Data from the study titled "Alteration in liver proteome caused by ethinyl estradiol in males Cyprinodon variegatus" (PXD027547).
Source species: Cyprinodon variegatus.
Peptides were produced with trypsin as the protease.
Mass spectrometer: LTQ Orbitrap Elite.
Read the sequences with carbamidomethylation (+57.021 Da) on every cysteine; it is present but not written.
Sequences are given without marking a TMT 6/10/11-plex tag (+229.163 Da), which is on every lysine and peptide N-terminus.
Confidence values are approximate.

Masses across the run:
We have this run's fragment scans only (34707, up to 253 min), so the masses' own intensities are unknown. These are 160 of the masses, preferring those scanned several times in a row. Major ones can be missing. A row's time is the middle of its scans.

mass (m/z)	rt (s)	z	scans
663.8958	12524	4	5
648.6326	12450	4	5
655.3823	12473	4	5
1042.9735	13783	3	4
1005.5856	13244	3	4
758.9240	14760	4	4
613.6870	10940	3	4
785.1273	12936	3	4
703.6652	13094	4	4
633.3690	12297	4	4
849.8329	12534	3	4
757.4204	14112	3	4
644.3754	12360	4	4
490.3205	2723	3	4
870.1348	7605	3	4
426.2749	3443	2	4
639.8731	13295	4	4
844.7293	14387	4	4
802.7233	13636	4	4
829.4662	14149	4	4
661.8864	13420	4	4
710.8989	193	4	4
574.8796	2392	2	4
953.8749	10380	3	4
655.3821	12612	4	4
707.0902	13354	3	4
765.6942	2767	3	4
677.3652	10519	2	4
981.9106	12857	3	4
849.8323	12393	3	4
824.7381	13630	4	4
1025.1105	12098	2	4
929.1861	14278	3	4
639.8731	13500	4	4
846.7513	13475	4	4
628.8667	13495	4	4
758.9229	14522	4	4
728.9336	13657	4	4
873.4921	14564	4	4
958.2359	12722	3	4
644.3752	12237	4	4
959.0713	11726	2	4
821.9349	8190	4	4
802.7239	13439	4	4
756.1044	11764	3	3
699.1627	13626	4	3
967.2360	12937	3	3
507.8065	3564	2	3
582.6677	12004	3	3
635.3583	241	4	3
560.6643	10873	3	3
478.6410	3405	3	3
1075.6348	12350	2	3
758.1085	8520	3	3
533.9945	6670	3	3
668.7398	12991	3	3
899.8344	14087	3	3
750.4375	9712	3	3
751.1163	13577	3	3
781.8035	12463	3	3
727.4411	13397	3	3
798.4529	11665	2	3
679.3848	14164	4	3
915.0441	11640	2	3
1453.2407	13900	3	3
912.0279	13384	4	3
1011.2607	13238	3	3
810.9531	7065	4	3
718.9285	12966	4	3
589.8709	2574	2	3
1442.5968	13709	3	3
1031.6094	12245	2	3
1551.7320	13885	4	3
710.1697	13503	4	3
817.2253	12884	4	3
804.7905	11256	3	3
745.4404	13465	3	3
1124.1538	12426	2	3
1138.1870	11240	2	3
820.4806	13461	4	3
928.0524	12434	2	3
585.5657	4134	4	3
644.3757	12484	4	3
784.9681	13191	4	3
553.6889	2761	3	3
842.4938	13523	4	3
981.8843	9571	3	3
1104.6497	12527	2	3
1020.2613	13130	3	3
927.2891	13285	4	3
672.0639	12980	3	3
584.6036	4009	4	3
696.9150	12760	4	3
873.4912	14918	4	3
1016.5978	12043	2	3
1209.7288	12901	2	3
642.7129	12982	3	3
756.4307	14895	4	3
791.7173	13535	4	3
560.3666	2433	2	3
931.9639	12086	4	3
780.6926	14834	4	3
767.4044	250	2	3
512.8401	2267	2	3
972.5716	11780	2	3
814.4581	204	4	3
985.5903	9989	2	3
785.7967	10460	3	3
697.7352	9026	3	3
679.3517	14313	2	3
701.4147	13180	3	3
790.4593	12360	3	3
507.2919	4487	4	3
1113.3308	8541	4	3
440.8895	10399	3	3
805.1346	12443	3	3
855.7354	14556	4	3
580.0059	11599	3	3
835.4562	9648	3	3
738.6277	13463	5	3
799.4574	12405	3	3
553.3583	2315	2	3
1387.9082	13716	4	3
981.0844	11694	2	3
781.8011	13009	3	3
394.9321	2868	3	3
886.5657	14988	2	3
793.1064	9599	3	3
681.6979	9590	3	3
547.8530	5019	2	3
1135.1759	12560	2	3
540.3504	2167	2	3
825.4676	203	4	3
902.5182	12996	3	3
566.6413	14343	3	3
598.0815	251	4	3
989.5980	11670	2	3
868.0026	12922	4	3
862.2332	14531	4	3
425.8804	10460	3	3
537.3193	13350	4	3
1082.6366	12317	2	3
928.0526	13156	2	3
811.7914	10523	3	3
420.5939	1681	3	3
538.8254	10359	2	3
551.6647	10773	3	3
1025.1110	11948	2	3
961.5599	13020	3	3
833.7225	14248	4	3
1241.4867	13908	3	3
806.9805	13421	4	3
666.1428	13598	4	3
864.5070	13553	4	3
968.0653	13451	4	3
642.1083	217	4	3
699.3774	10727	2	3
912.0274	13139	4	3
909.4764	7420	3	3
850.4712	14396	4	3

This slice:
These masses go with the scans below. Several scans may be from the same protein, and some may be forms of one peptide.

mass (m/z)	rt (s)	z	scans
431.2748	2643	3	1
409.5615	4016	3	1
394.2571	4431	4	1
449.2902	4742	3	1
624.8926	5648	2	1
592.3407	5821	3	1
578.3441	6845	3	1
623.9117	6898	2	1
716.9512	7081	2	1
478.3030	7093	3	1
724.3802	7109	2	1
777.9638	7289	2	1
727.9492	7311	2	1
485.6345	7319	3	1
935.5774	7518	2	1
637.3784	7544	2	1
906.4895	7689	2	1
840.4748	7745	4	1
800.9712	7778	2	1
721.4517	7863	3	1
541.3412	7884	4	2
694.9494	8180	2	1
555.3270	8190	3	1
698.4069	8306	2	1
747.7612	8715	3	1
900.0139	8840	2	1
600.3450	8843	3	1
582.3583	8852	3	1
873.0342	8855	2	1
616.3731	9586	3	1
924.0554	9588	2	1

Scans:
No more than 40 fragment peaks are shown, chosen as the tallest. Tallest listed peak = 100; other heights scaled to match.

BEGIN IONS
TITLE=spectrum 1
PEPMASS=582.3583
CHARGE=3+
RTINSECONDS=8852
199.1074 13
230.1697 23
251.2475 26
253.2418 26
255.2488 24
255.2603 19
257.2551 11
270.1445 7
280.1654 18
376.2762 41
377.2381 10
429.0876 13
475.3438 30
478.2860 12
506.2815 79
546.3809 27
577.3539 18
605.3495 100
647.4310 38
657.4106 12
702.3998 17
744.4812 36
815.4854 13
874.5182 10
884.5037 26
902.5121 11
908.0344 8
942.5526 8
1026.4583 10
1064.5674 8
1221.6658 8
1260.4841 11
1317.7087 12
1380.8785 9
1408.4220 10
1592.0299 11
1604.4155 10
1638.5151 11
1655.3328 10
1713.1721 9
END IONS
Marked peaks:
y1 376.2762
y2 475.3438
y3 546.3809
y4 647.4310
y5 744.4812
b1 377.2381
b2 506.2815
b3 605.3495
b4 702.3998
b5 815.4854
b6 902.5121
b6-18 884.5037
a2 478.2860
a3 577.3539
a6 874.5182
internal PT 199.1074
internal PTA 270.1445
tag ion 230.1697
First choice: FEVPISVPTAVK (confidence 0.99)

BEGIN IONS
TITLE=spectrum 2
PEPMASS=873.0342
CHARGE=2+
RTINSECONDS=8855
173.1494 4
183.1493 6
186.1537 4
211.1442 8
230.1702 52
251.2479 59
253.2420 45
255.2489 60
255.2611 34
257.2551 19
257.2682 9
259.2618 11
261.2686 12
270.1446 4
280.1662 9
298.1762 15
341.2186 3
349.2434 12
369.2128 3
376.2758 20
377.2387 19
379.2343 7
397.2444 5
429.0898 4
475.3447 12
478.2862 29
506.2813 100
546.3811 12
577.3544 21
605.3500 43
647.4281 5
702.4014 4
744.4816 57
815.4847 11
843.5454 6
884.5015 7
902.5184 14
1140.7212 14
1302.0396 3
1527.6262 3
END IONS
Same neutral mass as scan 1, in a different charge state and at about the same time. Shared peaks include that scan's b4, b5, b6, y1, y2, y3, y4 and y5.
Marked peaks:
y1 376.2758
y2 475.3447
y3 546.3811
y4 647.4281
y5 744.4816
y6 843.5454
y9 1140.7212
b1 377.2387
b2 506.2813
b3 605.3500
b4 702.4014
b5 815.4847
b6 902.5184
b6-18 884.5015
a1 349.2434
a2 478.2862
a3 577.3544
internal PI-28 183.1493
internal PI 211.1442
internal PTA 270.1446
internal PIS-18 280.1662
internal PIS 298.1762
internal VPTA 369.2128
internal VPIS 397.2444
tag ion 230.1702
First choice: FEVPISVPTAVK (confidence 0.99)

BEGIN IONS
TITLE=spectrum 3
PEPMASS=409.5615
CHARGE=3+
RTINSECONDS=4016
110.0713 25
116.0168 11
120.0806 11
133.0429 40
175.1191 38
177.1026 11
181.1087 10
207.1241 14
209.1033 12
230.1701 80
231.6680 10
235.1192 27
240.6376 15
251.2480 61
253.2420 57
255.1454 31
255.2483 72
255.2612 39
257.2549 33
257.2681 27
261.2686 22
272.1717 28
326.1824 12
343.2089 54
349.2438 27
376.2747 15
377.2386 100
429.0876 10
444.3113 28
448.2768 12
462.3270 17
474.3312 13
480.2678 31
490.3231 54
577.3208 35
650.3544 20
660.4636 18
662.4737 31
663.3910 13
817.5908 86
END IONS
Marked peaks:
y1 175.1191
y2 272.1717
y3 343.2089
y4 480.2678
y4(2+) 240.6376
y5 577.3208
b1 377.2386
b2 490.3231
b3 650.3544
y2-17 255.1454
y3-17 326.1824
a1 349.2438
a2 462.3270
immonium H 110.0713
immonium F 120.0806
immonium C(cam) 133.0429
tag ion 230.1701
First choice: FICPHAPR (confidence 0.99)

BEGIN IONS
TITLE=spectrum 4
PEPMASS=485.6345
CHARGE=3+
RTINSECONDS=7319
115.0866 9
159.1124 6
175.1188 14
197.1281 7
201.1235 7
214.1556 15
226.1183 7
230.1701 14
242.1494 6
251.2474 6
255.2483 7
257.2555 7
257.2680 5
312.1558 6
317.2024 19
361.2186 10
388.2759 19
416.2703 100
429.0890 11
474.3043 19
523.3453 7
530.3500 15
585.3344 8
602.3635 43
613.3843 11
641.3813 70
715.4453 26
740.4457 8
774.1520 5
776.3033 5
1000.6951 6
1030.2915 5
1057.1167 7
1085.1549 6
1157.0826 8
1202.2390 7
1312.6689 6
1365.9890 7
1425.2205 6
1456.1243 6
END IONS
Marked peaks:
y1 175.1188
y3 361.2186
y4 474.3043
y5 602.3635
y6 715.4453
b1 317.2024
b2 416.2703
b4 641.3813
b5 740.4457
y5-17 585.3344
a2 388.2759
a4 613.3843
internal VP 197.1281
internal IS 201.1235
internal LQ-28 214.1556
internal PQ 226.1183
internal LQ 242.1494
tag ion 230.1701
First choice: SVPQVLQISVR (confidence 0.99)

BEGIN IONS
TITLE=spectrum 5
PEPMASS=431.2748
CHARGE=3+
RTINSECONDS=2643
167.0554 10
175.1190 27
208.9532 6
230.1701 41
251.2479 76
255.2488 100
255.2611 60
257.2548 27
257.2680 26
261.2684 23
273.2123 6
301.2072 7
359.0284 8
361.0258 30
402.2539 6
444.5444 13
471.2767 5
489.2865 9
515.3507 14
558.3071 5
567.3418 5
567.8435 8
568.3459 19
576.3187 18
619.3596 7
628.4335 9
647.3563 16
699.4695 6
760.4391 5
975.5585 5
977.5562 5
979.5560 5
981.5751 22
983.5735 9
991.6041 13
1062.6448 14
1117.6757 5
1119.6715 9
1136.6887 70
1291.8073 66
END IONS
Marked peaks:
y1 175.1190
y7 991.6041
b1 301.2072
b2 402.2539
b3 489.2865
b4 576.3187
b5 647.3563
b6 760.4391
y2-17 515.3507
y3-17 628.4335
y4-17 699.4695
b3-18 471.2767
b4-18 558.3071
a1 273.2123
a5 619.3596
precursor 1291.8073
tag ion 230.1701
First choice: ATSSALKR (confidence 0.99)

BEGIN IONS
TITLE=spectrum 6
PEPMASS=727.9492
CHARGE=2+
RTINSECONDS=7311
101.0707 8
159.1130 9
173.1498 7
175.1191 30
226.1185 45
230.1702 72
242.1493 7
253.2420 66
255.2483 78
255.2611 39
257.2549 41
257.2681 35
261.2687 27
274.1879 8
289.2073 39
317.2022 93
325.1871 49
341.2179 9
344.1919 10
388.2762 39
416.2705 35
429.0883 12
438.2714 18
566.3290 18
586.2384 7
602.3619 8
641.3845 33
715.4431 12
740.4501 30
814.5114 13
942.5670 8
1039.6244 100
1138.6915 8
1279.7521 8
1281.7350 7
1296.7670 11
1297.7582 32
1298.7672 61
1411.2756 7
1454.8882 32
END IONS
The same neutral mass as scan 4, at another charge and at about the same time. The peaks in common include scan 4's b1, b2, b4, b5, y1, y5 and y6.
Marked peaks:
y1 175.1191
y2 274.1879
y5 602.3619
y6 715.4431
y7 814.5114
y8 942.5670
y9 1039.6244
y10 1138.6915
b1 317.2022
b2 416.2705
b4 641.3845
b5 740.4501
y3-17 344.1919
a1 289.2073
a2 388.2762
precursor 1454.8882
internal VPQ 325.1871
internal QVL 341.2179
internal PQVL 438.2714
internal PQVLQ 566.3290
immonium Q 101.0707
tag ion 230.1702
First choice: SVPQVLQISVR (confidence 0.99)

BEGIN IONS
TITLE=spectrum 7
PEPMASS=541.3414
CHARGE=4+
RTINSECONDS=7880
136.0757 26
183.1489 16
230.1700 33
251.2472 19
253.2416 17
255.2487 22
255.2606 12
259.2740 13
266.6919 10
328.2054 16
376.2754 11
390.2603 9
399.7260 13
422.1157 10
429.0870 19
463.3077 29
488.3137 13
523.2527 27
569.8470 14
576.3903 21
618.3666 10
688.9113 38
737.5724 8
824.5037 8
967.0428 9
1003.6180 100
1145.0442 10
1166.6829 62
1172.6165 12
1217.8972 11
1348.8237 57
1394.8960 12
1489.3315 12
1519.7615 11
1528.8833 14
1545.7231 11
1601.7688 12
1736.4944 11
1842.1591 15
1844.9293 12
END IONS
Marked peaks:
y1 376.2754
y2 463.3077
y3 576.3903
b5 1003.6180
b6 1166.6829
b8(2+) 688.9113
immonium Y 136.0757
tag ion 230.1700
First choice: DSTIKYPLPLISK (confidence 0.99)

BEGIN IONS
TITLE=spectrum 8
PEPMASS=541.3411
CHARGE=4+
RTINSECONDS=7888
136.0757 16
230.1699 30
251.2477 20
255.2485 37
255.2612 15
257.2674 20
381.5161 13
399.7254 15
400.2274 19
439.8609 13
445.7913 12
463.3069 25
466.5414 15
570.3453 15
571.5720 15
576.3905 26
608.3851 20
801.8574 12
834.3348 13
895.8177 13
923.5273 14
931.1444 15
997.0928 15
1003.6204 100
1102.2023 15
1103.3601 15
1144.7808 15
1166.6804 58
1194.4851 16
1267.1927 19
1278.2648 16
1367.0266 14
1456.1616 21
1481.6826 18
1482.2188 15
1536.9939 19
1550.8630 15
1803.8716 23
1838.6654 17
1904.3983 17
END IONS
Same precursor as scan 7 and at about the same time. Recurring here: scan 7's b5, b6, y2 and y3.
Marked peaks:
y2 463.3069
y3 576.3905
b5 1003.6204
b6 1166.6804
immonium Y 136.0757
tag ion 230.1699
First choice: DSTIKYPLPLISK (confidence 0.90)

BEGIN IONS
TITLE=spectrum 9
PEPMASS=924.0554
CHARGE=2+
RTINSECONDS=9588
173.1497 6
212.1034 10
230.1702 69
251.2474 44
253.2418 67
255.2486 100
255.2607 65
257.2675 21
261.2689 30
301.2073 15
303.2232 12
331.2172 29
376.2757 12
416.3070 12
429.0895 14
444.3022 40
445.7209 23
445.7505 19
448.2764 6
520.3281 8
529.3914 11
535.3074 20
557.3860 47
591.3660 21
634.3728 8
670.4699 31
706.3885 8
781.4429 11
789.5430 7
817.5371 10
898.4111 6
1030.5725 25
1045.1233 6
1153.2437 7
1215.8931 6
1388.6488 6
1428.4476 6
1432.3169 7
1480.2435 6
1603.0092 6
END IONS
Marked peaks:
y1 376.2757
y3 520.3281
y4 591.3660
y5 706.3885
y8 1030.5725
b1 331.2172
b2 444.3022
b3 557.3860
b4 670.4699
b5 817.5371
a1 303.2232
a2 416.3070
a3 529.3914
a5 789.5430
tag ion 230.1702
First choice: TLILFPNIDAGSK (confidence 0.99)

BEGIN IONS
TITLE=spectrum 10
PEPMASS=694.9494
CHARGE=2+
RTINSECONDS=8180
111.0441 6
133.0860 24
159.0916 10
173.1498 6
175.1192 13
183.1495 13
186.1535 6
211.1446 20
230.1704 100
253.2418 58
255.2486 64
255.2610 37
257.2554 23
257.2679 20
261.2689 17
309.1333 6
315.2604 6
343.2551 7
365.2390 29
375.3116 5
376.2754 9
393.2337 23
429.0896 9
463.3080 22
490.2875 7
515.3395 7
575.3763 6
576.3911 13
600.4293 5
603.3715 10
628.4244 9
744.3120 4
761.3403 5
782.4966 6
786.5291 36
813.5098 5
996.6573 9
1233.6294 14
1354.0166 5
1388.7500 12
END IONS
Compared with scan 8, the neutral mass is about 773.45 Da lighter. The peaks in common include that scan's y2 and y3. Shifted by that mass: scan 8's b6 to 393.2337 (b1 here).
Marked peaks:
y1 376.2754
y2 463.3080
y3 576.3911
y5 786.5291
y7 996.6573
b1 393.2337
b2 490.2875
b3 603.3715
b5 813.5098
a1 365.2390
a3 575.3763
tag ion 230.1704
First choice: YPLPLISK (confidence 0.99)

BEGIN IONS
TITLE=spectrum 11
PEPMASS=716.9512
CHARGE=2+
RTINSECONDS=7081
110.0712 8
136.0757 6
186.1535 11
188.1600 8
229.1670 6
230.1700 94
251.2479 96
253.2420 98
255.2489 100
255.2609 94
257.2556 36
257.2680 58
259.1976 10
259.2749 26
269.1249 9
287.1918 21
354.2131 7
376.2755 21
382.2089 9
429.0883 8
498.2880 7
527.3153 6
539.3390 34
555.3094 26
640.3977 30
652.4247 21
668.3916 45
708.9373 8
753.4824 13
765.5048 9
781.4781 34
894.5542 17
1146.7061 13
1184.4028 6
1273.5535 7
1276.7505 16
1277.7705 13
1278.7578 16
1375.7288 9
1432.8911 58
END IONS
Marked peaks:
y1 376.2755
y2 539.3390
y3 652.4247
y4 765.5048
y8 1146.7061
b1 287.1918
b3 498.2880
b4 555.3094
b5 668.3916
b6 781.4781
b7 894.5542
a1 259.1976
a4 527.3153
a5 640.3977
a6 753.4824
precursor 1432.8911
internal PNG 269.1249
internal PNGL 382.2089
immonium Y 136.0757
tag ion 230.1700
First choice: GPNGLLIYK (confidence 0.99)

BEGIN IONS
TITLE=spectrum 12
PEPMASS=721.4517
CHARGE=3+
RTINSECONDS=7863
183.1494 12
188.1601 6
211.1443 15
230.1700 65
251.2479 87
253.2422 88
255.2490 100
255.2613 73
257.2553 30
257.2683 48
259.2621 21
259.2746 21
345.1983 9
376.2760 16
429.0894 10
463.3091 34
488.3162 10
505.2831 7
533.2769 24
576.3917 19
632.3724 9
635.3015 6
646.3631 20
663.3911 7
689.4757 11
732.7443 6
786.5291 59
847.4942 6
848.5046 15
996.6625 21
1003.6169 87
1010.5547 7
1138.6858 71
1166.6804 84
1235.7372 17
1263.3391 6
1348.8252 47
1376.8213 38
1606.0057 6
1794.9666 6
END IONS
The same neutral mass as scan 8, at another charge and at about the same time. Shared peaks include scan 8's b5, b6, y2 and y3.
Marked peaks:
y1 376.2760
y2 463.3091
y3 576.3917
y4 689.4757
y5 786.5291
y7 996.6625
b1 345.1983
b3 533.2769
b4 646.3631
b5 1003.6169
b6 1166.6804
b7(2+) 632.3724
b8 1376.8213
a3 505.2831
a6 1138.6858
a8 1348.8252
tag ion 230.1700
First choice: DSTIKYPLPLISK (confidence 0.99)

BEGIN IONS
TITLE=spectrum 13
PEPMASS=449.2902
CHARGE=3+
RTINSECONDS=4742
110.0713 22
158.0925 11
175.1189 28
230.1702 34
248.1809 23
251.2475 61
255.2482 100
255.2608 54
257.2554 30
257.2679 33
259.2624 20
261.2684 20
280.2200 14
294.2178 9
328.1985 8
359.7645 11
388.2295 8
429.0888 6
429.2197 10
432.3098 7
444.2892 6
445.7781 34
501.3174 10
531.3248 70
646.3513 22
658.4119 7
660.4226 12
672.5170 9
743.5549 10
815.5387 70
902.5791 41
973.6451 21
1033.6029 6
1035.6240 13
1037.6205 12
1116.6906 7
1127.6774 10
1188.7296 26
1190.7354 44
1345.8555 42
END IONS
Marked peaks:
y1 175.1189
y4 444.2892
y5 531.3248
y6 646.3513
b1(2+) 294.2178
b3 815.5387
b4 902.5791
y1-17 158.0925
y3-17 328.1985
a2 672.5170
precursor 1345.8555
tag ion 230.1702
First choice: KLN(+0.98)SVLGR (confidence 0.99)

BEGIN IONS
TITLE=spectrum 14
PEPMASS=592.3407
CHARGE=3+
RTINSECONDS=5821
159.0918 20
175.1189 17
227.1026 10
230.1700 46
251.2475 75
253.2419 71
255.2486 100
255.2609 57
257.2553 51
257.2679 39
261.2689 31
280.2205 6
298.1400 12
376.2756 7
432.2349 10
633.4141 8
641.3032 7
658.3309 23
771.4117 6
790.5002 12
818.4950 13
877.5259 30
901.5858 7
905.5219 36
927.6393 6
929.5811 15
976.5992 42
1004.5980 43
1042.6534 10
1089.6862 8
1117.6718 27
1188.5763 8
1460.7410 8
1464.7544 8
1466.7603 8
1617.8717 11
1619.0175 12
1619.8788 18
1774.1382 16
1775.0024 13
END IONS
Marked peaks:
y1 175.1189
y3 432.2349
y5 658.3309
y6 771.4117
y10 1188.5763
b3 818.4950
b4 905.5219
b5 1004.5980
b6 1117.6718
y5-17 641.3032
a3 790.5002
a4 877.5259
a5 976.5992
a6 1089.6862
precursor 1775.0024
internal PEA 298.1400
immonium W 159.0918
tag ion 230.1700
First choice: KACSVIPEAWR (confidence 0.99)

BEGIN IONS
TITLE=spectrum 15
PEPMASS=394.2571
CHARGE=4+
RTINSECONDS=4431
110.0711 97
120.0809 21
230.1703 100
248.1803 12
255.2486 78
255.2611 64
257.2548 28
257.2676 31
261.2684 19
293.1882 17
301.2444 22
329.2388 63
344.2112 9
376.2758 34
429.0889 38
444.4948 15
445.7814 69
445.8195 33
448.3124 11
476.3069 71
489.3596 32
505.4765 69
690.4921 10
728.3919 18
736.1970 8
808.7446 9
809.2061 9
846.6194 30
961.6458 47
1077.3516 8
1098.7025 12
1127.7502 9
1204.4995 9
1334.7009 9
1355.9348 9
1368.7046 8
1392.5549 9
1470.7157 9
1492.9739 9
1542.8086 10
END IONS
Marked peaks:
y1 376.2758
y2 489.3596
y3 846.6194
y4 961.6458
y5 1098.7025
b1 329.2388
b2 476.3069
b4 728.3919
a1 301.2444
a2 448.3124
immonium H 110.0711
immonium F 120.0809
tag ion 230.1703
First choice: VFHDKLK (confidence 0.99)

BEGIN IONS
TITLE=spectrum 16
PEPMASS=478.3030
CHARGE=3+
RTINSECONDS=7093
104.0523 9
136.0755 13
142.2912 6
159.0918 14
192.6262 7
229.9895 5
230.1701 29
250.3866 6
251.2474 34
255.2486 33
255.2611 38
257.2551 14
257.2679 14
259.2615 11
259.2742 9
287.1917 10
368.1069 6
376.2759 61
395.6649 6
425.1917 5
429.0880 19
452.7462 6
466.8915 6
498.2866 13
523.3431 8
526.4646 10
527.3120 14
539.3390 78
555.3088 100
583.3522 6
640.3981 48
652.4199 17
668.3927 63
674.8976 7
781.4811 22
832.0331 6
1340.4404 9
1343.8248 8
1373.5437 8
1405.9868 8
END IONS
The same neutral mass as scan 11, at another charge and at about the same time. Shared peaks include scan 11's b1, b3, b4, b5, b6, y1, y2 and y3.
Marked peaks:
y1 376.2759
y2 539.3390
y3 652.4199
b1 287.1917
b3 498.2866
b4 555.3088
b5 668.3927
b6 781.4811
a4 527.3120
a5 640.3981
immonium Y 136.0755
tag ion 230.1701
First choice: GPNGLLIYK (confidence 0.99)

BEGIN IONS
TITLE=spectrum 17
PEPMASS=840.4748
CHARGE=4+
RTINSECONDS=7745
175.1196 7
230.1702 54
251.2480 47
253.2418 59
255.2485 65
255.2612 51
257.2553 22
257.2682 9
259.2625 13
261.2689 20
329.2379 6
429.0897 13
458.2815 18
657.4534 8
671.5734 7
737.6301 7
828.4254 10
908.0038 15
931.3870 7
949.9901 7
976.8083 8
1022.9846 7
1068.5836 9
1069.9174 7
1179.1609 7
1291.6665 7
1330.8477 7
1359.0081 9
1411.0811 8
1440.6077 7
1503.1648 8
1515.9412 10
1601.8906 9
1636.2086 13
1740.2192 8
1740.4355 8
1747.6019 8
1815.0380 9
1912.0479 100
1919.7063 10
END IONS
Marked peaks:
y1 175.1196
y14(2+) 908.0038
y15 1912.0479
b1 329.2379
b2 458.2815
b6 828.4254
tag ion 230.1702
First choice: VEPDGTYVKPPSSKLTYGTMVFVR (confidence 0.90)

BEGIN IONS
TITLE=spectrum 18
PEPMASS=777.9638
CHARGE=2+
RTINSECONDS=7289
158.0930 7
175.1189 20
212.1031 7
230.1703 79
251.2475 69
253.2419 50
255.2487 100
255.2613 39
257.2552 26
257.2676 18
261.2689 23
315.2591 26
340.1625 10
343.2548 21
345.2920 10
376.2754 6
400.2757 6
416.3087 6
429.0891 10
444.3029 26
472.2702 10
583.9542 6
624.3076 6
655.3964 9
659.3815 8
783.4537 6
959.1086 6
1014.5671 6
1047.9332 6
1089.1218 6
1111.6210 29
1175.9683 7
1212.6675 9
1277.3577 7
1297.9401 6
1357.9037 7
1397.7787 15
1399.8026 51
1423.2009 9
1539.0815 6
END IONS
Marked peaks:
y1 175.1189
y6 659.3815
y9 1014.5671
y10 1111.6210
y11 1212.6675
b1 343.2548
b2 444.3029
b4 655.3964
b5 783.4537
y1-17 158.0930
a1 315.2591
a2 416.3087
internal PNQ 340.1625
internal PNQLGN 624.3076
tag ion 230.1703
First choice: LTPNQLGNISLR (confidence 0.95)

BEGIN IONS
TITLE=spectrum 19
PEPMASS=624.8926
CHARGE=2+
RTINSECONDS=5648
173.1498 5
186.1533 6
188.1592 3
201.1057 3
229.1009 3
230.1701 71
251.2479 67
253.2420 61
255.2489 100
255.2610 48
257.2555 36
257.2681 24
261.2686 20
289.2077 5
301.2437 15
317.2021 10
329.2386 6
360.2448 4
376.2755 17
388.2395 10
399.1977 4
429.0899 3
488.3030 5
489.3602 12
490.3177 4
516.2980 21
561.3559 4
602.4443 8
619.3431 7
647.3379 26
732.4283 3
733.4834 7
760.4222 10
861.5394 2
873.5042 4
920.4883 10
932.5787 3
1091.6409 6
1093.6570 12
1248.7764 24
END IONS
Marked peaks:
y1 376.2755
y2 489.3602
y3 602.4443
y4 733.4834
y5 861.5394
y6 932.5787
b1 317.2021
b2 388.2395
b3 516.2980
b4 647.3379
b5 760.4222
b6 873.5042
a1 289.2077
a2 360.2448
a3 488.3030
a4 619.3431
a5 732.4283
precursor 1248.7764
tag ion 230.1701
First choice: SAQMILK (confidence 0.99)

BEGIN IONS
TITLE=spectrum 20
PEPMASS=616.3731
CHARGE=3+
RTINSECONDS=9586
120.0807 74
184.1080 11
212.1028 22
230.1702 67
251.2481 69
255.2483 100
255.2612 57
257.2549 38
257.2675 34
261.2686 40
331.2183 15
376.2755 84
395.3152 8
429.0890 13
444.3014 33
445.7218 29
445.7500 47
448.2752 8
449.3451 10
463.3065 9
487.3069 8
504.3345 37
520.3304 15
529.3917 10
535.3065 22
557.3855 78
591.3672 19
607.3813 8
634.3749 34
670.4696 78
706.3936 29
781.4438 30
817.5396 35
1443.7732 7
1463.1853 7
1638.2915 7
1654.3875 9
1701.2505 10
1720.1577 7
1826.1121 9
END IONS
Same neutral mass as scan 9, at another charge and at about the same time. Recurring here: scan 9's b2, b3, b4, b5, y1, y3, y4 and y5.
Marked peaks:
y1 376.2755
y2 463.3065
y3 520.3304
y4 591.3672
y5 706.3936
b1 331.2183
b2 444.3014
b3 557.3855
b4 670.4696
b5 817.5396
a3 529.3917
immonium F 120.0807
tag ion 230.1702
First choice: TLILFPNIDAGSK (confidence 0.99)

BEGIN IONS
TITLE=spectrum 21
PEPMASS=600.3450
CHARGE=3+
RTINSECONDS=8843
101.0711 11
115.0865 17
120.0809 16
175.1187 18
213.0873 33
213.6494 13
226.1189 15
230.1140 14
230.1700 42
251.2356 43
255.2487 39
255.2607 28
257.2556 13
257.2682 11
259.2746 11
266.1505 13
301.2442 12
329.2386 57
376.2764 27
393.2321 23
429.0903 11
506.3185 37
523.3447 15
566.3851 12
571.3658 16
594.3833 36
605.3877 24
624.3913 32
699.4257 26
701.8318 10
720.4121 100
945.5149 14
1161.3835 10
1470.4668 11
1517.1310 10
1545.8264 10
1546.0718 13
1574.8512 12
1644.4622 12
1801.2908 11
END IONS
Marked peaks:
y1 376.2764
y2 523.3447
y3 624.3913
b1 393.2321
b2 506.3185
b3 605.3877
b4 720.4121
b6 945.5149
immonium Q 101.0711
immonium F 120.0809
tag ion 230.1700
First choice: YIVDPQMVTFK (confidence 0.99)

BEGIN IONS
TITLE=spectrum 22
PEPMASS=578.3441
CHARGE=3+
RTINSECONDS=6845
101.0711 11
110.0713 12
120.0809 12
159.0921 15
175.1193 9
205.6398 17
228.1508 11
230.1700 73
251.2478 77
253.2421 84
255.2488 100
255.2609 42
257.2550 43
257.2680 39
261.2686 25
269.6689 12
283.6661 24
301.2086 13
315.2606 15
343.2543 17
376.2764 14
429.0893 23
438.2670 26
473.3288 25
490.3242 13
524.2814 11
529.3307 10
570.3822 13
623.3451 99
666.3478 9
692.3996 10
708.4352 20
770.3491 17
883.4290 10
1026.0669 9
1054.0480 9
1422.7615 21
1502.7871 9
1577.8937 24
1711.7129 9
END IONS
Marked peaks:
y1 376.2764
y2 473.3288
y3 570.3822
b1 343.2543
b2 529.3307
b3 692.3996
a1 315.2606
immonium W 159.0921
tag ion 230.1700
First choice: IWYSLDRPPK (confidence 0.90)

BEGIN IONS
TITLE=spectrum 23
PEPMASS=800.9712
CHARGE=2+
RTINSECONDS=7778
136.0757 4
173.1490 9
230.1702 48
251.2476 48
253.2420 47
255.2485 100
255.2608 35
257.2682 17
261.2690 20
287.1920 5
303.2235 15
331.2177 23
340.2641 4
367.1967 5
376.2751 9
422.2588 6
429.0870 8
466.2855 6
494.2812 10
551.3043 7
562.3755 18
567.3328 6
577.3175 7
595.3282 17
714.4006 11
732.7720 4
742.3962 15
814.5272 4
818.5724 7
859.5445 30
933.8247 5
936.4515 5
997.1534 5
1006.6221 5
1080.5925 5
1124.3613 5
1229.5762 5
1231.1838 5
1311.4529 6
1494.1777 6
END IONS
Marked peaks:
y1 376.2751
y3 562.3755
y6 859.5445
y7 1006.6221
b1 331.2177
b2 494.2812
b3 595.3282
b4 742.3962
b3-18 577.3175
a1 303.2235
a2 466.2855
a3 567.3328
a4 714.4006
immonium Y 136.0757
tag ion 230.1702
First choice: TYTFPSISVK (confidence 0.99)

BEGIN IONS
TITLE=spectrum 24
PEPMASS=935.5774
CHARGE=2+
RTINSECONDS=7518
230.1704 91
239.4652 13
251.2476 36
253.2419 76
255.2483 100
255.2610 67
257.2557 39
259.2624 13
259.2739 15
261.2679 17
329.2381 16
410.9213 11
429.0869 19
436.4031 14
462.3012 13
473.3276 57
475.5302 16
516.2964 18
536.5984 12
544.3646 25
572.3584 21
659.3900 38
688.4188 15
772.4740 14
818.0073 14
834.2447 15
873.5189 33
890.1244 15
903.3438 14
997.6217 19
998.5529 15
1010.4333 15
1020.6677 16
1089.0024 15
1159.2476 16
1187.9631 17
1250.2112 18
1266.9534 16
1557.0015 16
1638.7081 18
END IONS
Marked peaks:
y2 473.3276
y4 688.4188
y7 997.6217
b1 329.2381
b4 572.3584
b5 659.3900
b6 772.4740
b7 873.5189
a4 544.3646
tag ion 230.1704
First choice: VGSVSITPVLTNPK (confidence 0.99)

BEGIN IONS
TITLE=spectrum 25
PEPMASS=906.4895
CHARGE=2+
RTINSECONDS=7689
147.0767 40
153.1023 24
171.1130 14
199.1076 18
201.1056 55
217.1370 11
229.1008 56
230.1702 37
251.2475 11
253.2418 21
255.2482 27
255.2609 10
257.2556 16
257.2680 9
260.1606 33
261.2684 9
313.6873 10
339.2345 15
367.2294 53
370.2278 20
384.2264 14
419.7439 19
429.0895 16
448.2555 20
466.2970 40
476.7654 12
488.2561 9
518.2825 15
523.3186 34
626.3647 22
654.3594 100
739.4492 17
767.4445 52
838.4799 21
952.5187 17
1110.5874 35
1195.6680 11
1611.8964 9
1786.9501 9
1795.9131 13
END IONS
Marked peaks:
y1 147.0767
y2 260.1606
y4 488.2561
b1 367.2294
b2 466.2970
b3 523.3186
b4 654.3594
b5 767.4445
b6 838.4799
b8 952.5187
b8(2+) 476.7654
b10 1110.5874
b9-18(2+) 518.2825
a1 339.2345
a4 626.3647
a5 739.4492
internal GI 171.1130
internal TP 199.1076
internal PM-28 201.1056
internal PM 229.1008
tag ion 230.1702
First choice: HVGMIAGGTGITPMLQ (confidence 0.99)

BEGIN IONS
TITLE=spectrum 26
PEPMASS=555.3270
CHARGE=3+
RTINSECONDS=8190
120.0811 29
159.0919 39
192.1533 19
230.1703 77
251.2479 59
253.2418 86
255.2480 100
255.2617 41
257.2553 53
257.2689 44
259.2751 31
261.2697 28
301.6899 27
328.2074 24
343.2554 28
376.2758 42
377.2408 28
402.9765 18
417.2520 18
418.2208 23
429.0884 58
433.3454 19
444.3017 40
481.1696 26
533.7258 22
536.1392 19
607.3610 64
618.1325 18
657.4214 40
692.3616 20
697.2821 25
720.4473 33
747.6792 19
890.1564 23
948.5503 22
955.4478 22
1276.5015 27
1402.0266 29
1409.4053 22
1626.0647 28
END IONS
Marked peaks:
y1 376.2758
y3(2+) 301.6899
b1 343.2554
b2 444.3017
b3 607.3610
b4 720.4473
b6 948.5503
tag ion 230.1703
First choice: LTYILDGGPEK (confidence 0.99)

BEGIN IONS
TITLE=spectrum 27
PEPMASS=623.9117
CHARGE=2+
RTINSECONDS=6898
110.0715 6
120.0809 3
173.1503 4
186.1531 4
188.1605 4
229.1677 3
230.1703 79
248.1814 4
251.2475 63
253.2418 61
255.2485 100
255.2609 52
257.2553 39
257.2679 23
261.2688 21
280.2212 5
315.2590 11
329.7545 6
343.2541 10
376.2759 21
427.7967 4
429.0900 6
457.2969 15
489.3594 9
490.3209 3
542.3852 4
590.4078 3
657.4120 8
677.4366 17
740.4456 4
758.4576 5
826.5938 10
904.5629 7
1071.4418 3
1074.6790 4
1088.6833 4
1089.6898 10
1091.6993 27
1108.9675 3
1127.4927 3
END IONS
Marked peaks:
y1 376.2759
y2 489.3594
y3 590.4078
y4 677.4366
y6 904.5629
b1 343.2541
b2 457.2969
b4 657.4120
b5 758.4576
b5-18 740.4456
a1 315.2590
a3 542.3852
tag ion 230.1703
First choice: INLSTLK (confidence 0.98)

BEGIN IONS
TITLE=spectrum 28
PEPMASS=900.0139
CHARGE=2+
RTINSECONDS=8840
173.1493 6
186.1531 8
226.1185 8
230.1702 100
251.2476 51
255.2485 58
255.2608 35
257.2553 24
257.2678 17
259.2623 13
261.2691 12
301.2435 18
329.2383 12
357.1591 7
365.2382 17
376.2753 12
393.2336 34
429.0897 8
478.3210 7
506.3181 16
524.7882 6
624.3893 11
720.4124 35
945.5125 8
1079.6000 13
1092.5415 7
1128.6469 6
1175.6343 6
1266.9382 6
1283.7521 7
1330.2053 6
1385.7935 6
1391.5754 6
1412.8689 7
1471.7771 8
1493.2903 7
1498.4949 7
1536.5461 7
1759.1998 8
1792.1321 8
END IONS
The same neutral mass as scan 21, in a different charge state and at about the same time. The peaks in common include scan 21's b1, b2, b4, b6, y1 and y3.
Marked peaks:
y1 376.2753
y3 624.3893
y7 1079.6000
b1 393.2336
b2 506.3181
b4 720.4124
b6 945.5125
b8 1175.6343
a1 365.2382
a2 478.3210
internal PQM 357.1591
tag ion 230.1702
First choice: YIVDPQMVTFK (confidence 0.99)

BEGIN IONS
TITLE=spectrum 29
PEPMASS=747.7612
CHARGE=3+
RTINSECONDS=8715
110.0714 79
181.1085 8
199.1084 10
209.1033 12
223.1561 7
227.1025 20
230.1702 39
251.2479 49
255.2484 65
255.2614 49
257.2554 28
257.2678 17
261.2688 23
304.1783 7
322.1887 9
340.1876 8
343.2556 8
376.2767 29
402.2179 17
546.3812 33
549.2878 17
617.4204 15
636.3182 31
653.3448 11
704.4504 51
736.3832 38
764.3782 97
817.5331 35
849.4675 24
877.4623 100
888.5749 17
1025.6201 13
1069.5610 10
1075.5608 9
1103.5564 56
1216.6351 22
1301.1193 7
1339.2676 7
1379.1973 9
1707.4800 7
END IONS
Marked peaks:
y1 376.2767
y3 546.3812
y4 617.4204
y5 704.4504
y6 817.5331
y7 888.5749
y8 1025.6201
b2 402.2179
b3 549.2878
b4 636.3182
b5 764.3782
b6 877.4623
b8 1103.5564
b9 1216.6351
a5 736.3832
a6 849.4675
a8 1075.5608
internal HA-28 181.1085
internal PE-28 199.1084
internal HA 209.1033
internal PE 227.1025
internal LHA 322.1887
internal LPE 340.1876
immonium H 110.0714
tag ion 230.1702
First choice: GDFSQLPELHALSAGLK (confidence 0.99)

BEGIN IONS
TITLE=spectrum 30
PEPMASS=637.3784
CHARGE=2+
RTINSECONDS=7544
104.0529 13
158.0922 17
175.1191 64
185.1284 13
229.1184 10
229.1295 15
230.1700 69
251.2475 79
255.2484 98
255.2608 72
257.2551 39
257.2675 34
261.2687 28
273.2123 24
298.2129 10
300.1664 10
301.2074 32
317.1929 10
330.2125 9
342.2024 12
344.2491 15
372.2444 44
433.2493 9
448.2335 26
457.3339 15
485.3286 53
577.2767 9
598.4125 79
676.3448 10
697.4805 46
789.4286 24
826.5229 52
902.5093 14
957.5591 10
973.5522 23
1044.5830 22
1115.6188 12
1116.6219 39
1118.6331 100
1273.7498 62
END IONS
Marked peaks:
y1 175.1191
y3 317.1929
y4 448.2335
y5 577.2767
y6 676.3448
y7 789.4286
y8 902.5093
y9 973.5522
b1 301.2074
b2 372.2444
b3 485.3286
b4 598.4125
b5 697.4805
b6 826.5229
b7 957.5591
y1-17 158.0922
y2-17 229.1295
y3-17 300.1664
a1 273.2123
a2 344.2491
a3 457.3339
precursor 1273.7498
internal AI 185.1284
internal VE 229.1184
internal AIL 298.2129
internal LVE 342.2024
immonium M 104.0529
tag ion 230.1700
First choice: AAILVEMAAR (confidence 0.99)

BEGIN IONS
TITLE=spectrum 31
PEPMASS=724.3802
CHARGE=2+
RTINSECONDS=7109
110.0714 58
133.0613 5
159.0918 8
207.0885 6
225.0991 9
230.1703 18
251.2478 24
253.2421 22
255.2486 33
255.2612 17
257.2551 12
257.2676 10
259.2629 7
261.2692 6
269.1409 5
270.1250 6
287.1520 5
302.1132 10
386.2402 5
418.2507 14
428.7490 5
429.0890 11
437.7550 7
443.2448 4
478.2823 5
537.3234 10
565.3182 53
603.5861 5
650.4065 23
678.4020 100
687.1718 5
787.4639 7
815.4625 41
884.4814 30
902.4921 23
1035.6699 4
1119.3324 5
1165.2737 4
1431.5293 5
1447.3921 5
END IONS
Marked peaks:
y1 133.0613
b2 418.2507
b3 565.3182
b4 678.4020
b5 815.4625
b6 902.4921
y2-17 302.1132
b6-18 884.4814
a3 537.3234
a4 650.4065
a5 787.4639
internal HS-18 207.0885
internal HS 225.0991
immonium H 110.0714
immonium W 159.0918
tag ion 230.1703
First choice: STFLHSVQWN (confidence 0.99)

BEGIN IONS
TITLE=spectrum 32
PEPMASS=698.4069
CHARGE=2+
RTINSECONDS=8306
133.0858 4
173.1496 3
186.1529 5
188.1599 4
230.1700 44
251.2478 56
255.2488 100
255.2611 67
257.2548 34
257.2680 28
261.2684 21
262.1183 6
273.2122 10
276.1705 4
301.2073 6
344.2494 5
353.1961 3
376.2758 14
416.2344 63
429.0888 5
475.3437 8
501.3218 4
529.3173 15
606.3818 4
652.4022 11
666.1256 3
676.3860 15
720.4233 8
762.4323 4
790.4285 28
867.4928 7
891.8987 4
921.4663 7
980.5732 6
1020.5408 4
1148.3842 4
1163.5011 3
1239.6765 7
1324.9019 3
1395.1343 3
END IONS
Marked peaks:
y1 376.2758
y2 475.3437
y3 606.3818
y4 720.4233
y5 867.4928
y6 980.5732
b1 301.2073
b2 416.2344
b3 529.3173
b4 676.3860
b5 790.4285
b6 921.4663
b7 1020.5408
a1 273.2122
a3 501.3218
a5 762.4323
tag ion 230.1700
First choice: ADIFNMVK (confidence 0.99)

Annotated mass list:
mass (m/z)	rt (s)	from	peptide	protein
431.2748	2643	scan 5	ATSSALKR	Alpha glucosidase 2 (A0A3Q2D1K1)
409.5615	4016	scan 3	FICPHAPR	palmitoyl-protein hydrolase (A0A3Q2GP35)
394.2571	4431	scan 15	VFHDKLK	Acyl-coenzyme A oxidase (A0A3Q2D1G6)
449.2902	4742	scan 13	KLN(+0.98)SVLGR	Acyl-coenzyme A oxidase (A0A3Q2D1G6)
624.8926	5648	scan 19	SAQMILK	Acyl-coenzyme A oxidase (A0A3Q2D1G6)
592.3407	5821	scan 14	KACSVIPEAWR	Alpha glucosidase 2 (A0A3Q2D1K1)
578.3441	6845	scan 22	IWYSLDRPPK	NADH-cytochrome b5 reductase (A0A3Q2EK63)
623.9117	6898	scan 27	INLSTLK	Bridge-like lipid transfer protein family member 3B (A0A3Q2CWD6)
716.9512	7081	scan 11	GPNGLLIYK	NADH-cytochrome b5 reductase (A0A3Q2EK63)
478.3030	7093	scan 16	GPNGLLIYK	NADH-cytochrome b5 reductase (A0A3Q2EK63)
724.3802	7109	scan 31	STFLHSVQWN	Alpha glucosidase 2 (A0A3Q2D1K1)
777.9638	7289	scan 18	LTPNQLGNISLR	Bridge-like lipid transfer protein family member 3B (A0A3Q2CWD6)
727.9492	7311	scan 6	SVPQVLQISVR	Acyl-coenzyme A oxidase (A0A3Q2D1G6)
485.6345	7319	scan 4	SVPQVLQISVR	Acyl-coenzyme A oxidase (A0A3Q2D1G6)
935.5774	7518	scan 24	VGSVSITPVLTNPK	N-acyl-aromatic-L-amino acid amidohydrolase (A0A3Q2DPA8)
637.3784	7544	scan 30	AAILVEMAAR	Acyl-coenzyme A oxidase (A0A3Q2D1G6)
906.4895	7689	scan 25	HVGMIAGGTGITPMLQ	NADH-cytochrome b5 reductase (A0A3Q2EK63)
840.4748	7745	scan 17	VEPDGTYVKPPSSKLTYGTMVFVR	Acyl-coenzyme A oxidase (A0A3Q2D1G6)
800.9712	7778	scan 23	TYTFPSISVK	N-acyl-aromatic-L-amino acid amidohydrolase (A0A3Q2DPA8)
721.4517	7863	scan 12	DSTIKYPLPLISK	NADH-cytochrome b5 reductase (A0A3Q2EK63)
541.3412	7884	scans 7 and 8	DSTIKYPLPLISK	NADH-cytochrome b5 reductase (A0A3Q2EK63)
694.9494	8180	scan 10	YPLPLISK	NADH-cytochrome b5 reductase (A0A3Q2EK63)
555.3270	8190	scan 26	LTYILDGGPEK	Acyl-coenzyme A oxidase (A0A3Q2D1G6)
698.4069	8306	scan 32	ADIFNMVK	N-acyl-aromatic-L-amino acid amidohydrolase (A0A3Q2DPA8)
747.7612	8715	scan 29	GDFSQLPELHALSAGLK	Acyl-coenzyme A oxidase (A0A3Q2D1G6)
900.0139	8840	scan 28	YIVDPQMVTFK	palmitoyl-protein hydrolase (A0A3Q2GP35)
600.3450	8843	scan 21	YIVDPQMVTFK	palmitoyl-protein hydrolase (A0A3Q2GP35)
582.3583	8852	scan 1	FEVPISVPTAVK	Alpha glucosidase 2 (A0A3Q2D1K1)
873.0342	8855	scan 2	FEVPISVPTAVK	Alpha glucosidase 2 (A0A3Q2D1K1)
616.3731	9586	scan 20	TLILFPNIDAGSK	Bifunctional UDP-N-acetylglucosamine 2-epimerase/N-acetylmannosamine kinase (A0A3Q2GPI8)
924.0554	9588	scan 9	TLILFPNIDAGSK	Bifunctional UDP-N-acetylglucosamine 2-epimerase/N-acetylmannosamine kinase (A0A3Q2GPI8)

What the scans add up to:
- Scans 1, 2, 5, 14 and 31: 4 peptides of Alpha glucosidase 2 (A0A3Q2D1K1). These scans cover residues 112-122, 228-239, 302-311 and 619-626 of its 971 residues.
- Scans 3, 21 and 28: 2 peptides of palmitoyl-protein hydrolase (A0A3Q2GP35). These scans cover residues 55-62 and 193-203 of its 231 residues.
- Scans 4, 6, 13, 15, 17, 19, 26, 29 and 30: 8 peptides of Acyl-coenzyme A oxidase (A0A3Q2D1G6). These scans cover residues 19-29, 67-73, 259-282, 362-378, 491-500, 538-544, 581-591 and 616-623 of its 661 residues.
- Scans 7, 8, 10, 11, 12, 16, 22 and 25: 5 peptides of NADH-cytochrome b5 reductase (A0A3Q2EK63). These scans cover residues 41-53, 147-155, 177-192 and 238-247 of its 304 residues.
- Scans 18 and 27: 2 peptides of Bridge-like lipid transfer protein family member 3B (A0A3Q2CWD6). These scans cover residues 25-31 and 1185-1196 of its 1420 residues.
- Scans 23, 24 and 32: 3 peptides of N-acyl-aromatic-L-amino acid amidohydrolase (A0A3Q2DPA8). These scans cover residues 40-53, 185-192 and 297-306 of its 308 residues.